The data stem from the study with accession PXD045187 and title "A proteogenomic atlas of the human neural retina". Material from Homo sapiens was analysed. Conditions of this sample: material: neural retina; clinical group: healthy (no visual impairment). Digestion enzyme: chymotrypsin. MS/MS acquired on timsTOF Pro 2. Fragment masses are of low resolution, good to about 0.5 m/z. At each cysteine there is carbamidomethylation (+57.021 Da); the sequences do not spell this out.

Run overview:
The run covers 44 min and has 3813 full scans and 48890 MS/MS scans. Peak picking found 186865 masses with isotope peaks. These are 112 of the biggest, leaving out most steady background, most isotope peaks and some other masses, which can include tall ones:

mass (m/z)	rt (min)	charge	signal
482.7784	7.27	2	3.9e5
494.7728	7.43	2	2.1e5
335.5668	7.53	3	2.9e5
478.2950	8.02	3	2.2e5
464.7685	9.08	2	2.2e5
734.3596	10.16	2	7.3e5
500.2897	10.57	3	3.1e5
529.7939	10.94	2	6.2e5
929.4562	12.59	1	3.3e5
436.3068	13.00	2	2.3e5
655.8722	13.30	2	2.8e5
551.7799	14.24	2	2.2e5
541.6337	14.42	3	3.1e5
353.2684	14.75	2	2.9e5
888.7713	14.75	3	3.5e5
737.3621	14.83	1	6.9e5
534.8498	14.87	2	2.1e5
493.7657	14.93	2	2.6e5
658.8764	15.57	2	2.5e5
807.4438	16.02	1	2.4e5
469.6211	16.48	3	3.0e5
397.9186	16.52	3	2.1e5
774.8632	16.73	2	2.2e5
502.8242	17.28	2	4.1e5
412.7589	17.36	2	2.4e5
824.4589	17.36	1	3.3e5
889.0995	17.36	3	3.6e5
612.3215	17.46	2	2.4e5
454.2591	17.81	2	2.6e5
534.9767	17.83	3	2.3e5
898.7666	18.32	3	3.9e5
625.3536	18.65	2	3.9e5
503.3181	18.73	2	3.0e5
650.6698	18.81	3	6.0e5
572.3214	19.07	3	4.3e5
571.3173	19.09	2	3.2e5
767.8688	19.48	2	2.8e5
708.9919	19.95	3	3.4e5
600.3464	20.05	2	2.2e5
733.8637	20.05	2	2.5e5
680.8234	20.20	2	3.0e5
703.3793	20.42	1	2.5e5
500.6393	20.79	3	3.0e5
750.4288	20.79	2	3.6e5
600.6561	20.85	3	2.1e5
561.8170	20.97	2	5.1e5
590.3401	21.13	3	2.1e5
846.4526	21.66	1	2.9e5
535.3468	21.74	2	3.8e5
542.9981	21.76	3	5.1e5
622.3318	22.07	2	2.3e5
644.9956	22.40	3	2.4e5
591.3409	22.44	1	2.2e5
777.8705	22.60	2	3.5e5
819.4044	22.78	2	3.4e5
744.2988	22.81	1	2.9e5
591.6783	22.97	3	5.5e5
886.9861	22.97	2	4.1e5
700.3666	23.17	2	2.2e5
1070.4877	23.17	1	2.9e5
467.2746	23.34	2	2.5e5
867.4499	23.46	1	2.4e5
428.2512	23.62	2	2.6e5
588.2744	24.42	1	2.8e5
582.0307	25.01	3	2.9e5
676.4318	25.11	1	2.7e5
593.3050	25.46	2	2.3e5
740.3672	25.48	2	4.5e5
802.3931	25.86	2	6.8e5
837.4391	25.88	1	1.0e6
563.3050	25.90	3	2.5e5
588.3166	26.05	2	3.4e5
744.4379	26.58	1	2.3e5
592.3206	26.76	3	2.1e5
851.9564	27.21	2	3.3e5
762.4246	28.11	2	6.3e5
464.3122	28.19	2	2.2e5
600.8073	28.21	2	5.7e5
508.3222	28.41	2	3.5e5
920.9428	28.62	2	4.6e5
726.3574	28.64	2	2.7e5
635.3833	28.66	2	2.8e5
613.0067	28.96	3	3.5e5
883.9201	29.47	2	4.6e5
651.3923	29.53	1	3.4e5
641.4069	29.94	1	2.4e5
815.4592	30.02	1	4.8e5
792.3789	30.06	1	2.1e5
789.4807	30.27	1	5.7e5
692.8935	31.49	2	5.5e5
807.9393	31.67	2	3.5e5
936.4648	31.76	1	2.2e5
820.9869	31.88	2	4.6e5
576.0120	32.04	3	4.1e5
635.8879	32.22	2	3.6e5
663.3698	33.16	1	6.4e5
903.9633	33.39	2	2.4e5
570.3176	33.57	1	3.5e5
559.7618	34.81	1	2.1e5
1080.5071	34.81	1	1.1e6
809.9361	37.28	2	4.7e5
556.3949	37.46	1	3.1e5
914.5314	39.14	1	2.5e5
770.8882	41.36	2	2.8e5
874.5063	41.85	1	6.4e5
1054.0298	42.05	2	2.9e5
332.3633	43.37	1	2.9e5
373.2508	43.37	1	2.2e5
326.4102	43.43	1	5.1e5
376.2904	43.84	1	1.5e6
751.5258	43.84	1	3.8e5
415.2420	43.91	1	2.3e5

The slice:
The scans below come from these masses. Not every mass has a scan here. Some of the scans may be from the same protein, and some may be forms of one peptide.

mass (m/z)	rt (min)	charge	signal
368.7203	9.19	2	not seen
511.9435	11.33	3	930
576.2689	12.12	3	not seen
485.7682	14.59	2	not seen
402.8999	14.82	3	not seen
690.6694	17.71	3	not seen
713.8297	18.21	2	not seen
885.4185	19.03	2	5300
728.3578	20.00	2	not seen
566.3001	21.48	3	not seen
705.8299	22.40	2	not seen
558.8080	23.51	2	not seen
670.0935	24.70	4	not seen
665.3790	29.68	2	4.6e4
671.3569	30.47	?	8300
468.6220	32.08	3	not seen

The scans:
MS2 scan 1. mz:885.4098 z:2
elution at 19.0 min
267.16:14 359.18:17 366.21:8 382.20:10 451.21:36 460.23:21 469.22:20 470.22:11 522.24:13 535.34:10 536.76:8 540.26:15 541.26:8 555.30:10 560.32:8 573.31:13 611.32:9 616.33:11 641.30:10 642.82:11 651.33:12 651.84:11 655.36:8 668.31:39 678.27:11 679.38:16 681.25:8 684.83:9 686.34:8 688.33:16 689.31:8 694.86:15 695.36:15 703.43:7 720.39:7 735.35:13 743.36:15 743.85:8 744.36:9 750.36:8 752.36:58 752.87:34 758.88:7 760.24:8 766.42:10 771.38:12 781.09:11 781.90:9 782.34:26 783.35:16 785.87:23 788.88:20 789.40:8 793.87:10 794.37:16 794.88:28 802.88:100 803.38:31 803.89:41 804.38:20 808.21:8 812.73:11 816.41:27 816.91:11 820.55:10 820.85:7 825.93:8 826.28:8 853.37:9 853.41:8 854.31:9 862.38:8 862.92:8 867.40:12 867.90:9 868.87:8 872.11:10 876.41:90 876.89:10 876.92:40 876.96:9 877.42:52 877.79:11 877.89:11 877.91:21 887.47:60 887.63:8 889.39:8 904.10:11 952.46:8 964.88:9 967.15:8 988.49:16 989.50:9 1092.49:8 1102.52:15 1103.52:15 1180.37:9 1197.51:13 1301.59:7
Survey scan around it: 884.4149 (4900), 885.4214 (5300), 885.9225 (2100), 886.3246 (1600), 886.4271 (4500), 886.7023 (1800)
Top candidate: TQETIDKTANQASDTF [99%]
From: Adipogenesis regulatory factor (ADIRF, Q15847)
Fragment ions:
mz,ion
802.88,b15++
876.41,precursor-H2O++
752.36,b14++
668.31,y6
451.21,y4-H2O
816.41,b7
782.34,y7
460.23,b4
469.22,y4
359.18,b3
688.33,b6
988.49,b9
783.35,y7 iso1
1102.52,b10
540.26,y5
267.16,y2
573.31,b5
522.24,y5-H2O
1197.51,y11
382.20,y3
555.30,b5-H2O
989.50,b9 iso1
853.37,y8
889.39,a8
689.31,b6 iso1
1301.59,b12

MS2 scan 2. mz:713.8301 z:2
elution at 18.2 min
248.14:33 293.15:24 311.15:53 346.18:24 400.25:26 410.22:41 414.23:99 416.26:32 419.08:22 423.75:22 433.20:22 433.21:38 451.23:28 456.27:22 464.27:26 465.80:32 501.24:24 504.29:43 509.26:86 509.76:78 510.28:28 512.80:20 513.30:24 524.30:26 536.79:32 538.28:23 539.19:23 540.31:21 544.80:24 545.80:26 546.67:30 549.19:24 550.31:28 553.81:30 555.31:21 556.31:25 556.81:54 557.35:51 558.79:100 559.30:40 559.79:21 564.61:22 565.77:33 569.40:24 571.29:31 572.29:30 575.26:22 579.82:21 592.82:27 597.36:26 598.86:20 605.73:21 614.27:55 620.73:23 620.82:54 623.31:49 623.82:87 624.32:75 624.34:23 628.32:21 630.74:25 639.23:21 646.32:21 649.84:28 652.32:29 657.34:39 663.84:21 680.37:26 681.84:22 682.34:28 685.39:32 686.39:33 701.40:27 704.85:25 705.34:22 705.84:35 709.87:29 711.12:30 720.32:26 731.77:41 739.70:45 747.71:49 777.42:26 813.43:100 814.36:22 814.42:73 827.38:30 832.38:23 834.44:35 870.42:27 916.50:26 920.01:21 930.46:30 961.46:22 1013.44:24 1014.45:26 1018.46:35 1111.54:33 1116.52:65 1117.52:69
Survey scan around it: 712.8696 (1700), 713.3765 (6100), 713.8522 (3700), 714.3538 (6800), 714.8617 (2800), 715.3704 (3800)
Top candidate: ADVQKDGVGM[Oxidation]VEY [99%]
From: Serine/arginine-rich splicing factor 9 (SRSF9, Q13242)
Fragment ions:
mz,ion
813.43,b8
414.23,b4
1116.52,b11
614.27,y5
620.82,y11++
311.15,y2
557.35,y4
410.22,y3
657.34,b6
571.29,y10++
870.42,b9
524.30,b5-H2O
704.85,precursor-H2O++
293.15,y2-H2O
1013.44,y9
814.36,b8 iso1

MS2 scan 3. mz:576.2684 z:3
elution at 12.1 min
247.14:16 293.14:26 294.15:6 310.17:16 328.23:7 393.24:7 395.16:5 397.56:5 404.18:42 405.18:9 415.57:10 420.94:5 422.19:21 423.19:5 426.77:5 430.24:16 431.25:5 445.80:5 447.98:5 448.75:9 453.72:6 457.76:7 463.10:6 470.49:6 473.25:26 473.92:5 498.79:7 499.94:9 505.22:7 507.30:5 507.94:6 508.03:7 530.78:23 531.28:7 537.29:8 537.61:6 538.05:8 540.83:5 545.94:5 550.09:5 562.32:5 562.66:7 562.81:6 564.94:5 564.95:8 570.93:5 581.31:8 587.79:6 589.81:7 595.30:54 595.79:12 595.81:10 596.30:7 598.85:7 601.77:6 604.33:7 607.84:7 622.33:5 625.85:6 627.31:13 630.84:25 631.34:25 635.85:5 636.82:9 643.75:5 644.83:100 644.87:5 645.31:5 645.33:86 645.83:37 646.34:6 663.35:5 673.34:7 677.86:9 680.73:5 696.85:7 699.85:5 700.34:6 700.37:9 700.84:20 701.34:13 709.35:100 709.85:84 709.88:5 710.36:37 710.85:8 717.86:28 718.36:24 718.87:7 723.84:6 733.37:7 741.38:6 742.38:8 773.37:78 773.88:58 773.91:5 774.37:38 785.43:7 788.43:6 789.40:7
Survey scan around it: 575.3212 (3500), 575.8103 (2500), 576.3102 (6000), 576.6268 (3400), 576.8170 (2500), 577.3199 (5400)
Top candidate: KQAKEEAQM[Oxidation]EVEQY [99%]
From: V-type proton ATPase subunit G 2 (ATP6V1G2, O95670)
Fragment ions:
mz,ion
644.83,b11++
709.35,b12++
773.37,b13++
595.30,b10++
293.14,b5++ or y2-NH3
530.78,b9++
422.19,y3-NH3
310.17,y2
700.37,y11++ or b12-H2O++
538.05,y4
328.23,b3
785.43,b7
423.19,y3-NH3 iso1

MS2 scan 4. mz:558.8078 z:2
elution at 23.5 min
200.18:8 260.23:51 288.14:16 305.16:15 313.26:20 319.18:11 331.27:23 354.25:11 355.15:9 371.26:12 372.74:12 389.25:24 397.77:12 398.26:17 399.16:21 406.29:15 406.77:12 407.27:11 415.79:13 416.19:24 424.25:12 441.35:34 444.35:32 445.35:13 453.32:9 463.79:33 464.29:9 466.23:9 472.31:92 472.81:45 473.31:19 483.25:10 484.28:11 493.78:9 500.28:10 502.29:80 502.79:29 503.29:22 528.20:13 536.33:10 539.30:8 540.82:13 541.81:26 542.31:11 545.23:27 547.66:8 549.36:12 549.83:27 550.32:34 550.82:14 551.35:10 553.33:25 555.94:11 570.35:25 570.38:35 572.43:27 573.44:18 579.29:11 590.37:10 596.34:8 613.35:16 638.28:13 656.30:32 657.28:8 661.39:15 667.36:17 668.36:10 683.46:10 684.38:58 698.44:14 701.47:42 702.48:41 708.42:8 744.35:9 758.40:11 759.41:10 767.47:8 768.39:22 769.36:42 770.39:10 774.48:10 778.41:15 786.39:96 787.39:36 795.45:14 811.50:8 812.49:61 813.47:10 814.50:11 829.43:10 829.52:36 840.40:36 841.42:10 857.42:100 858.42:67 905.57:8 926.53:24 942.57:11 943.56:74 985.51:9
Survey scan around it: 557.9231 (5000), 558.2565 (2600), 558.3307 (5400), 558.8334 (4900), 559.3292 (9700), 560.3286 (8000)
Top candidate: [Acetyl]-MNQEKLAKL [99%]
From: Transcription factor BTF3 homolog 4 (BTF3L4, Q96K17) (or a close relative)
Fragment ions:
mz,ion
857.42,b7
786.39,b6
472.31,y8++
943.56,y8
858.42,b7 iso1
260.23,y2
701.47,y6
787.39,b6 iso1
829.52,y7
656.30,b5-NH3
444.35,y4
545.23,b4
572.43,y5
549.83,precursor-H2O++
926.53,y8-NH3
416.19,b3
331.27,y3
768.39,b6-H2O
399.16,b3-NH3
313.26,y3-H2O
288.14,b2
528.20,b4-NH3
445.35,y4 iso1
683.46,y6-H2O
985.51,b8
657.28,b5-NH3 iso1
811.50,y7-H2O

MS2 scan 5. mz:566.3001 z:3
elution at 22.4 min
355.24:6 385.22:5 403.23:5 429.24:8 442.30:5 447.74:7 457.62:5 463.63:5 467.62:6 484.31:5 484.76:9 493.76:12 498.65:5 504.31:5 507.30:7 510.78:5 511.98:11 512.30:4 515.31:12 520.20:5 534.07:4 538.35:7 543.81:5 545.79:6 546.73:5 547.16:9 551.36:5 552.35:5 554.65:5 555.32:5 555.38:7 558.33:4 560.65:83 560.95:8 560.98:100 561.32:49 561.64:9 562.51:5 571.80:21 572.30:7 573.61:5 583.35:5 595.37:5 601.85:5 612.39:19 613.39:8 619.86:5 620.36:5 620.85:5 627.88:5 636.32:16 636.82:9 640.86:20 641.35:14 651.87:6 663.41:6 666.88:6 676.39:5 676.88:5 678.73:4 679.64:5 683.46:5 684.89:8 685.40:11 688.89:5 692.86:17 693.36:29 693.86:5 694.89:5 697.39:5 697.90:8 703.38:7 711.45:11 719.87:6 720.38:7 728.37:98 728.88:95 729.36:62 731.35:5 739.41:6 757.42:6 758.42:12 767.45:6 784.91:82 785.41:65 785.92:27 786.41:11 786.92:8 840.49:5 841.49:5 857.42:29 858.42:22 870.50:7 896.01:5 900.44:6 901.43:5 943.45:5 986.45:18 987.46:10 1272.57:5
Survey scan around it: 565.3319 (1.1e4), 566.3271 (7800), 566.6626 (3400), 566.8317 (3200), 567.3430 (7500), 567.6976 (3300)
Top candidate: KLALEGVEKERDFY [99%]
From: Microtubule-associated protein RP/EB family member 2 (MAPRE2, Q15555)
Fragment ions:
mz,ion
728.37,y12++
560.65,precursor-H2O+++
784.91,y13++
729.36,y5
857.42,y6
571.80,y9++
612.39,b6
986.45,y7
692.86,y11++
636.32,y10++
758.42,b13++
493.76,y7++
711.45,b7
987.46,y7 iso1
484.76,b9++ or y7-H2O++
684.89,b12++
613.39,b6 iso1
538.35,b5-NH3
555.38,b5
840.49,b8
595.37,b6-NH3

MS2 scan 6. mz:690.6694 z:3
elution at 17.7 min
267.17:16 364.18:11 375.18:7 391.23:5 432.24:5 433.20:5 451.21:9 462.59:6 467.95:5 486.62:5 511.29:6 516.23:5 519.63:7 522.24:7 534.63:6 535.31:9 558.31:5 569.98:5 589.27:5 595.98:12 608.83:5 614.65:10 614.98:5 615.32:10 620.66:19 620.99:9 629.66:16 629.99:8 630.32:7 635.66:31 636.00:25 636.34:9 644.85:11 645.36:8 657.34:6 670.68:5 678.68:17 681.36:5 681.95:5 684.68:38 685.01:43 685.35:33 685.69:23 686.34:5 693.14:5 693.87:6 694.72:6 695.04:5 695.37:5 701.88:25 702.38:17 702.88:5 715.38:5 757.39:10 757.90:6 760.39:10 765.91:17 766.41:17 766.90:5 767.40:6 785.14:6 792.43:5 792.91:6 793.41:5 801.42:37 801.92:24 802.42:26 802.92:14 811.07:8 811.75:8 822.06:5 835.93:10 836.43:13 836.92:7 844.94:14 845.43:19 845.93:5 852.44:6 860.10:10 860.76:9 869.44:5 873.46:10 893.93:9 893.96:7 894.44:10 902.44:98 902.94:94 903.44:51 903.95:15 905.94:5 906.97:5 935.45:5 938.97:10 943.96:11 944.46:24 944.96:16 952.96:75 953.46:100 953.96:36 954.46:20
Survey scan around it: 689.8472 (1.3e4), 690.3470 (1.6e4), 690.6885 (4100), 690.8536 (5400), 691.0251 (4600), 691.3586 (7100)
Relative to scan 1, the neutral mass is about 300.18 Da heavier. The peaks in common include that scan's y2. Shifted by that mass, divided by the ion's charge: scan 1's b4 to 760.39 (b7 here), b5 to 873.46 (b8 here), b14++ to 902.44 (b17++ here), b15++ to 953.46 (b18++ here).
Top candidate: AKTTQETIDKTANQASDTF [99%]
From: Adipogenesis regulatory factor (ADIRF, Q15847)
Fragment ions:
mz,ion
953.46,b18++
902.44,b17++
685.01,precursor-H2O+++
801.42,b15++
635.66,b18+++ or b12-H2O++
701.88,b13++
765.91,b14++
267.17,y2
844.94,b16++
644.85,b12++
364.18,y3-H2O
760.39,b7
873.46,b8
451.21,y4-H2O
522.24,y5-H2O

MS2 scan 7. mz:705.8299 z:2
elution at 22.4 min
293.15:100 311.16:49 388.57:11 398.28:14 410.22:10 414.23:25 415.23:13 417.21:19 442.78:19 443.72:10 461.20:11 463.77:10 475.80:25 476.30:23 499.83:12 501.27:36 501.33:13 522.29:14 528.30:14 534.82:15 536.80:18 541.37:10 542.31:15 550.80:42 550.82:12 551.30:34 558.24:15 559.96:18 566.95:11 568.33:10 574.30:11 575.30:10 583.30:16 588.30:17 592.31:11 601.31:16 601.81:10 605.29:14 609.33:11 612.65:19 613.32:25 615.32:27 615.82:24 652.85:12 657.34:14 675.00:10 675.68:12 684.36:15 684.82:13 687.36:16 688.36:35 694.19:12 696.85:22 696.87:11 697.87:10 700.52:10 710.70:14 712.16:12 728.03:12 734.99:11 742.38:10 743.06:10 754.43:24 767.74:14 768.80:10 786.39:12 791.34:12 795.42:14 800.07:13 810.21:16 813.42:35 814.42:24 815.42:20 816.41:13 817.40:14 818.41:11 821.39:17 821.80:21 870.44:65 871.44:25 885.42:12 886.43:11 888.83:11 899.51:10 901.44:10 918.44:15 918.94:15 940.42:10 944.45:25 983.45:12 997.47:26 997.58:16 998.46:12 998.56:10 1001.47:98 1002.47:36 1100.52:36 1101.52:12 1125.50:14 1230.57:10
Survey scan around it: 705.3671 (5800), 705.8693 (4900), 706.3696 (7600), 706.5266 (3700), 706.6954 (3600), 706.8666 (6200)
Relative to scan 2, the neutral mass is about 16.00 Da lighter. Recurring here: that scan's b4, b6, b8, b9, y2 and y3. Moved by the same mass: that scan's b11 to 1100.52, y4 to 541.37, y9 to 997.47.
Top candidate: ADVQKDGVGMVEY [99%]
From: Serine/arginine-rich splicing factor 9 (SRSF9, Q13242)
Fragment ions:
mz,ion
293.15,y2-H2O
1001.47,b10
870.44,b9
311.16,y2
550.80,b11++
501.27,b10++
1100.52,b11
1002.47,b10 iso1
813.42,b8
997.47,y9
414.23,b4
871.44,b9 iso1
754.43,y7
696.85,precursor-H2O++
542.31,b5
795.42,b8-H2O
1125.50,y10
657.34,b6
1101.52,b11 iso1
983.45,b10-H2O
410.22,y3
541.37,y4

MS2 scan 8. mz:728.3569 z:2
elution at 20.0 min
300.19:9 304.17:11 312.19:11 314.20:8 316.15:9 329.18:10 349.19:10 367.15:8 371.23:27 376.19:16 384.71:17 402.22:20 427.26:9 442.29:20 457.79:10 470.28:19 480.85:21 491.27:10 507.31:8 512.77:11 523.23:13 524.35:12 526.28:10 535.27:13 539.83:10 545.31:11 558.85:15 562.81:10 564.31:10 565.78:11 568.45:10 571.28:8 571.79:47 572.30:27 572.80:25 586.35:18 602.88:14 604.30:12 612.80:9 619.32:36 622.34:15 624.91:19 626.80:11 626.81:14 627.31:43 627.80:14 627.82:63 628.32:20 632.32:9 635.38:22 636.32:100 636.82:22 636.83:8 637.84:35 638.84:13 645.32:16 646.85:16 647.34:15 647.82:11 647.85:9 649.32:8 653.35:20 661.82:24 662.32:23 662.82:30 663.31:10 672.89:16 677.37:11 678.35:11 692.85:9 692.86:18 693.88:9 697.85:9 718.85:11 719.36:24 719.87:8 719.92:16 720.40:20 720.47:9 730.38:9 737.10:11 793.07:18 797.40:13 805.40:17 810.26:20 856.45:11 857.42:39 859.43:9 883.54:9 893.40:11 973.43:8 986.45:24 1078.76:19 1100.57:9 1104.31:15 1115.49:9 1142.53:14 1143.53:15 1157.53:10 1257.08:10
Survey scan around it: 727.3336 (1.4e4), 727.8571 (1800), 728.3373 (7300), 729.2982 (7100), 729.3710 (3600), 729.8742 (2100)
Relative to scan 5, the neutral mass is about 241.18 Da lighter. Recurring here: that scan's y6, y7, y9++ and y10++. Moved by the same mass, divided by the ion's charge: that scan's b5 to 314.20 (b3 here), b6 to 371.23 (b4 here), b7 to 470.28 (b5 here), b13++ to 637.84 (b11++ here).
Top candidate: ALEGVEKERDFY [99%]
From: Microtubule-associated protein RP/EB family member 2 (MAPRE2, Q15555)
Fragment ions:
mz,ion
636.32,y10++
571.79,y9++
627.31,y10-H2O++
857.42,y6
637.84,b11++
371.23,b4
986.45,y7
719.36,precursor-H2O++
442.29,a5
470.28,b5
1142.53,y9
856.45,b8
329.18,y2
314.20,b3

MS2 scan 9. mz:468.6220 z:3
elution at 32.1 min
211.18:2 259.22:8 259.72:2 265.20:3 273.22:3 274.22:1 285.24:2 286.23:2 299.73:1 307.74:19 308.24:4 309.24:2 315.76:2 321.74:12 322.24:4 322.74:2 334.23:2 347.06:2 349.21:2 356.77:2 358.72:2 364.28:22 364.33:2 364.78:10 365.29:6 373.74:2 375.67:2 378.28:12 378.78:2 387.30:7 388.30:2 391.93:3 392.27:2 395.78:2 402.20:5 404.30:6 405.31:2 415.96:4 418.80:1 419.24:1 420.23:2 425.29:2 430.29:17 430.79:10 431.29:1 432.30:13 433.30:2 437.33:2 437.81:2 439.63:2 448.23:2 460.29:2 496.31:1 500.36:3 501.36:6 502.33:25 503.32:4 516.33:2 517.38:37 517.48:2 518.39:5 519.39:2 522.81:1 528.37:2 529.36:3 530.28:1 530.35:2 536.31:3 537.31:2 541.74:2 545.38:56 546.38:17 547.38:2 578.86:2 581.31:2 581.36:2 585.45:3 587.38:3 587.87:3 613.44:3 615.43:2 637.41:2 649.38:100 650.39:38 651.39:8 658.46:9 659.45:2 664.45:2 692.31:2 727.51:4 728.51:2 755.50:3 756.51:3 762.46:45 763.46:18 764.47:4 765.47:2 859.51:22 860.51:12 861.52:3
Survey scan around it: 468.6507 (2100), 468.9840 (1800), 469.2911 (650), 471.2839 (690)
Top candidate: RKFLPLFDRVL [99%]
From: 10 kDa heat shock protein, mitochondrial (HSPE1, P61604)
Fragment ions:
mz,ion
649.38,y5
545.38,b4
762.46,y6
650.39,y5 iso1
517.38,a4
502.33,y4
859.51,y7
763.46,y6 iso1
430.29,y7++
546.38,b4 iso1
432.30,b3
860.51,y7 iso1
321.74,b5++
378.28,b6++
387.30,y3
404.30,a3
503.32,y4 iso1
587.38,b9++
755.50,b6
273.22,b4++
528.37,b4-NH3
433.30,b3 iso1
388.30,y3 iso1

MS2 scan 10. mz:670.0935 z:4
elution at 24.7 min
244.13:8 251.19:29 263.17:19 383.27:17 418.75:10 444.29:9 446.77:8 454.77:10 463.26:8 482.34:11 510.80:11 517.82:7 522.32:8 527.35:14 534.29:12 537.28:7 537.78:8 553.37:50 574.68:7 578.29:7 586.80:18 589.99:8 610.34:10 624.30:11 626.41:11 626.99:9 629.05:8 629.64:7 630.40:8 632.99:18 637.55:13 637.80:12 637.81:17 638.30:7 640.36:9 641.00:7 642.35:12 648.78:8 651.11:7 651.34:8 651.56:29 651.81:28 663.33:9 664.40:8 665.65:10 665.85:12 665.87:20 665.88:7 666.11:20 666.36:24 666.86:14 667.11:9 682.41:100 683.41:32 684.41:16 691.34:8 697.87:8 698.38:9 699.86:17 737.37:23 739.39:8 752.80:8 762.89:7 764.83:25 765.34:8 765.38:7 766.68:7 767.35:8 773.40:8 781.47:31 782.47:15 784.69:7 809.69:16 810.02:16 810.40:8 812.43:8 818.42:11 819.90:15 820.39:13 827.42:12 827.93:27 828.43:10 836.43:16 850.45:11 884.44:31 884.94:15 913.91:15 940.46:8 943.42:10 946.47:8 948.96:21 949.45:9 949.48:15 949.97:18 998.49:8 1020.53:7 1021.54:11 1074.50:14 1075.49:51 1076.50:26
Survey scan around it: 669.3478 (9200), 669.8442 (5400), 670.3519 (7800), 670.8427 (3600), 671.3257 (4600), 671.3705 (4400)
Top candidate: KDHENIVIAKMDSTANEVEAVKVH [99%]
From: Protein disulfide-isomerase (P4HB, P07237)
Fragment ions:
mz,ion
682.41,y6
553.37,y5
683.41,y6 iso1
781.47,y7
884.44,b16++
737.37,b6
948.96,b17++
383.27,y3
699.86,y13++
836.43,b7
782.47,y7 iso1
827.42,b15++
642.35,y12++
818.42,b7-H2O or b15-H2O++
482.34,y4
624.30,b5
510.80,b9++ or y14+++
418.75,b7++
640.36,b11++
697.87,b12++
998.49,b18++
765.34,y14++
244.13,b2
1020.53,b9

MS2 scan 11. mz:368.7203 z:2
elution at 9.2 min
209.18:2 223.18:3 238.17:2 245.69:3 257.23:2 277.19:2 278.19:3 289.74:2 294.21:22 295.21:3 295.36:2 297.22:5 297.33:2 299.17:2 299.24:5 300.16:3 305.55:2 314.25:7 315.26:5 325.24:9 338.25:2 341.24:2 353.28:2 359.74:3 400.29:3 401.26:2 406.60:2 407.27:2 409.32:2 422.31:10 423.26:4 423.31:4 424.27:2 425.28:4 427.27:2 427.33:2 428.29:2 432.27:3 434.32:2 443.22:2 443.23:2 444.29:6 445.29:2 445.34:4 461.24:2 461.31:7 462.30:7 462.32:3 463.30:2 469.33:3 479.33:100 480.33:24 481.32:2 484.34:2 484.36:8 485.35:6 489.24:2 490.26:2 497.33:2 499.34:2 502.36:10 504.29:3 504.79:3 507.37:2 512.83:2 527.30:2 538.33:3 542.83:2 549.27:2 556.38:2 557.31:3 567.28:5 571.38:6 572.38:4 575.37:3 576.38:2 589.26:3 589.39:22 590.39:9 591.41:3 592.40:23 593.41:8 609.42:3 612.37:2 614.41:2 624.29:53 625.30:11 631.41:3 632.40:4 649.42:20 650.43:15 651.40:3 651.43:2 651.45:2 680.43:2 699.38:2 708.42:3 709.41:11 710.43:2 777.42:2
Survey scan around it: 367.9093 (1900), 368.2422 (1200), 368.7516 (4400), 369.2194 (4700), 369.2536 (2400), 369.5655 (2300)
Top candidate: SGIGKKF [99%]
From: Adipogenesis regulatory factor (ADIRF, Q15847)
Fragment ions:
mz,ion
479.33,y4
480.33,y4 iso1
592.40,y5
294.21,y2
649.42,y6
422.31,y3
325.24,y6++
593.41,y5 iso1
571.38,b6
297.22,b4-H2O
632.40,y6-NH3
425.28,b5-H2O
575.37,y5-NH3
443.22,b5

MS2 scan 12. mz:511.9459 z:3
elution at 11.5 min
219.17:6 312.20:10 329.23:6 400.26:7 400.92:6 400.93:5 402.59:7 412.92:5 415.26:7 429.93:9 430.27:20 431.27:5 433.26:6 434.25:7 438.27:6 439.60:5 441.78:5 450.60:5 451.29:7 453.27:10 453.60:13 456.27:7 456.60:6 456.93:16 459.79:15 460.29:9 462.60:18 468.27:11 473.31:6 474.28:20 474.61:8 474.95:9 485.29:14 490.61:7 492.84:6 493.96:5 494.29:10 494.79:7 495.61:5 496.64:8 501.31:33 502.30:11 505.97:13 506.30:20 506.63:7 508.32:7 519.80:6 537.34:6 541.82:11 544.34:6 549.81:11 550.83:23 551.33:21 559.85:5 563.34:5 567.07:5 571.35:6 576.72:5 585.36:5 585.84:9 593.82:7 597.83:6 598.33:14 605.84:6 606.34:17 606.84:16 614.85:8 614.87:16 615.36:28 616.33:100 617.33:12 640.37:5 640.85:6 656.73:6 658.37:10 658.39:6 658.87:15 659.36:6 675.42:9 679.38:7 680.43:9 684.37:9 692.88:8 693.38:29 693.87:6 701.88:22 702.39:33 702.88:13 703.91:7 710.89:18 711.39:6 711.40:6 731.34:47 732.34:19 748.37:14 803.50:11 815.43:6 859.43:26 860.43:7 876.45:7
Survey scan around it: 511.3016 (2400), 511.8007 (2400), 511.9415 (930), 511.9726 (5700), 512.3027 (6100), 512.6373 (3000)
Top candidate: RTATADDKKLQSSL [99%]
From: Transcription factor BTF3 homolog 4 (BTF3L4, Q96K17)
Fragment ions:
mz,ion
616.33,b6
731.34,b7
501.31,b5
859.43,b8
550.83,b10++
701.88,b13++
430.27,b4 or b8++
506.30,precursor-H2O+++
732.34,b7 iso1
614.87,b11++
459.79,y8++
598.33,b6-H2O
485.29,b9-H2O++
617.33,b6 iso1
502.30,b5 iso1
803.50,y7
541.82,b10-H2O++
658.37,b12++ or y6-NH3
494.29,b9++
312.20,b3-NH3
675.42,y6
692.88,b13-H2O++
860.43,b8 iso1
434.25,y4
329.23,b3
219.17,y2

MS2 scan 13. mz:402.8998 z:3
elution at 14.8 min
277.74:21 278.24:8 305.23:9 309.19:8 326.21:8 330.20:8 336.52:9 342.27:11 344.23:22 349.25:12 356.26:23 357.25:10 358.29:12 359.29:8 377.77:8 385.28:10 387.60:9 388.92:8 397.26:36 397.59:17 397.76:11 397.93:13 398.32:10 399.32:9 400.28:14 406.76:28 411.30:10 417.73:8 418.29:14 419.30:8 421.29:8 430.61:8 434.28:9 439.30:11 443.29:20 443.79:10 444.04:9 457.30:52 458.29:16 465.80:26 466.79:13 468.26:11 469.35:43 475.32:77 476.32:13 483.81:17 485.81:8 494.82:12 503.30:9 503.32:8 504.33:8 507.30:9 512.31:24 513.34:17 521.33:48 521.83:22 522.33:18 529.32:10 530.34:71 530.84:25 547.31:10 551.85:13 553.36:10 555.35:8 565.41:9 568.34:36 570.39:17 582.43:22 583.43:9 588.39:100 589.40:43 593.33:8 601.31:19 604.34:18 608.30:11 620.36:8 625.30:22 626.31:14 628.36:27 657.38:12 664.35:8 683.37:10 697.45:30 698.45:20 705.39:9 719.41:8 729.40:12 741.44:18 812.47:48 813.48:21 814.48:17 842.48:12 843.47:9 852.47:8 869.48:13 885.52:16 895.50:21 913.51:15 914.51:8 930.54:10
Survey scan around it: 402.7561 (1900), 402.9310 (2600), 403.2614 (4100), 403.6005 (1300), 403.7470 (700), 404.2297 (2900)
Top candidate: ALRKLDDTKF [99%]
From: Serine/arginine-rich splicing factor 9 (SRSF9, Q13242)
Fragment ions:
mz,ion
457.30,b8++
812.47,b7
521.33,b9++
469.35,b4
397.26,precursor-H2O+++
568.34,y9++
697.45,b6
406.76,b7++
625.30,y5
582.43,b5
813.48,b7 iso1
913.51,b8
349.25,b6++
583.43,b5 iso1
914.51,b8 iso1

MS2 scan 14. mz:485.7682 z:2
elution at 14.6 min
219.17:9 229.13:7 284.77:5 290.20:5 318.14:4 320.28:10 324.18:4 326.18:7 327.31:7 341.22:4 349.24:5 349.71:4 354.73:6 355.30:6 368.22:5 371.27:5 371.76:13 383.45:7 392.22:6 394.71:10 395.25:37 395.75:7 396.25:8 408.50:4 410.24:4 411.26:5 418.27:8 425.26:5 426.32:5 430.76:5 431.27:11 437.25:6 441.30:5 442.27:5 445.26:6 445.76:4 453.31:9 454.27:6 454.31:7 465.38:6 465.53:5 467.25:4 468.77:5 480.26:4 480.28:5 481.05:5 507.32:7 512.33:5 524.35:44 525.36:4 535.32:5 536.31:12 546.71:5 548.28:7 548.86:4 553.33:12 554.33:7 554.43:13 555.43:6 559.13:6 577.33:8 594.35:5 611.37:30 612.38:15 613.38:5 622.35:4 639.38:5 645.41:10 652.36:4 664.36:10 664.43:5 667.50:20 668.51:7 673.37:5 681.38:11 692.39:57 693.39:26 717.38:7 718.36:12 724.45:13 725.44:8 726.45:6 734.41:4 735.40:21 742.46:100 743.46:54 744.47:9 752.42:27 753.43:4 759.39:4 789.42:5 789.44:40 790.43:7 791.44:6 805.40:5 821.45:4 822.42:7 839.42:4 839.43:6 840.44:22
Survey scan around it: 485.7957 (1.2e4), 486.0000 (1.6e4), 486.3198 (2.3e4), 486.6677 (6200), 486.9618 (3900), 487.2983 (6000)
Top candidate: NNPKVQASL [99%]
From: Transcription factor BTF3 homolog 4 (BTF3L4, Q96K17) (or a close relative)
Fragment ions:
mz,ion
742.46,y7
743.46,y7 iso1
752.42,b7
735.40,b7-NH3
724.45,y7-H2O or a7
371.76,y7++
536.31,b5-NH3
553.33,b5
681.38,b6
664.36,b6-NH3
645.41,y6
219.17,y2
418.27,y4
822.42,b8-NH3
229.13,b2
326.18,b3
437.25,b4-NH3
290.20,y3
535.32,b5-H2O
734.41,b7-H2O
753.43,b7 iso1
821.45,b8-H2O
839.42,b8

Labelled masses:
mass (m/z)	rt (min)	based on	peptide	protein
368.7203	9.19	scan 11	SGIGKKF	ADIRF
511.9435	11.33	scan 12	RTATADDKKLQSSL	BTF3L4
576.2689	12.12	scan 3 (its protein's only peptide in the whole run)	KQAKEEAQM[Oxidation]EVEQY	ATP6V1G2 (rests on one peptide)
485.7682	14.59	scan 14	NNPKVQASL	BTF3L4 (or a close relative)
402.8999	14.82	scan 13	ALRKLDDTKF	SRSF9
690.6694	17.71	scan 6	AKTTQETIDKTANQASDTF	ADIRF
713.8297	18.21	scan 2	ADVQKDGVGM[Oxidation]VEY	SRSF9
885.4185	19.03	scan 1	TQETIDKTANQASDTF	ADIRF
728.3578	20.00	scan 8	ALEGVEKERDFY	MAPRE2
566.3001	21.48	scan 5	KLALEGVEKERDFY	MAPRE2
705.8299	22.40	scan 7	ADVQKDGVGMVEY	SRSF9
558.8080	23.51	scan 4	[Acetyl]-MNQEKLAKL	BTF3L4 (or a close relative)
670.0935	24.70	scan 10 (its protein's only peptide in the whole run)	KDHENIVIAKMDSTANEVEAVKVH	P4HB (rests on one peptide)
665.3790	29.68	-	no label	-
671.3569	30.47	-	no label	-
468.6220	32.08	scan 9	RKFLPLFDRVL	HSPE1

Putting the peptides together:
- Scans 1, 6 and 11: 3 peptides of Adipogenesis regulatory factor (ADIRF, Q15847). These scans cover residues 47-72 of its 76 residues.
- Scans 2, 7 and 13: 2 peptides of Serine/arginine-rich splicing factor 9 (SRSF9, Q13242). These scans cover residues 140-152 and 161-170 of its 221 residues.
- Scans 4, 12 and 14: 3 peptides of Transcription factor BTF3 homolog 4 (BTF3L4, Q96K17). These scans cover residues 1-9, 30-43 and 70-78 of its 158 residues. 2 of the peptides could also come from a close relative.
- Scans 5 and 8: 2 peptides of Microtubule-associated protein RP/EB family member 2 (MAPRE2, Q15555). These scans cover residues 255-268 of its 327 residues.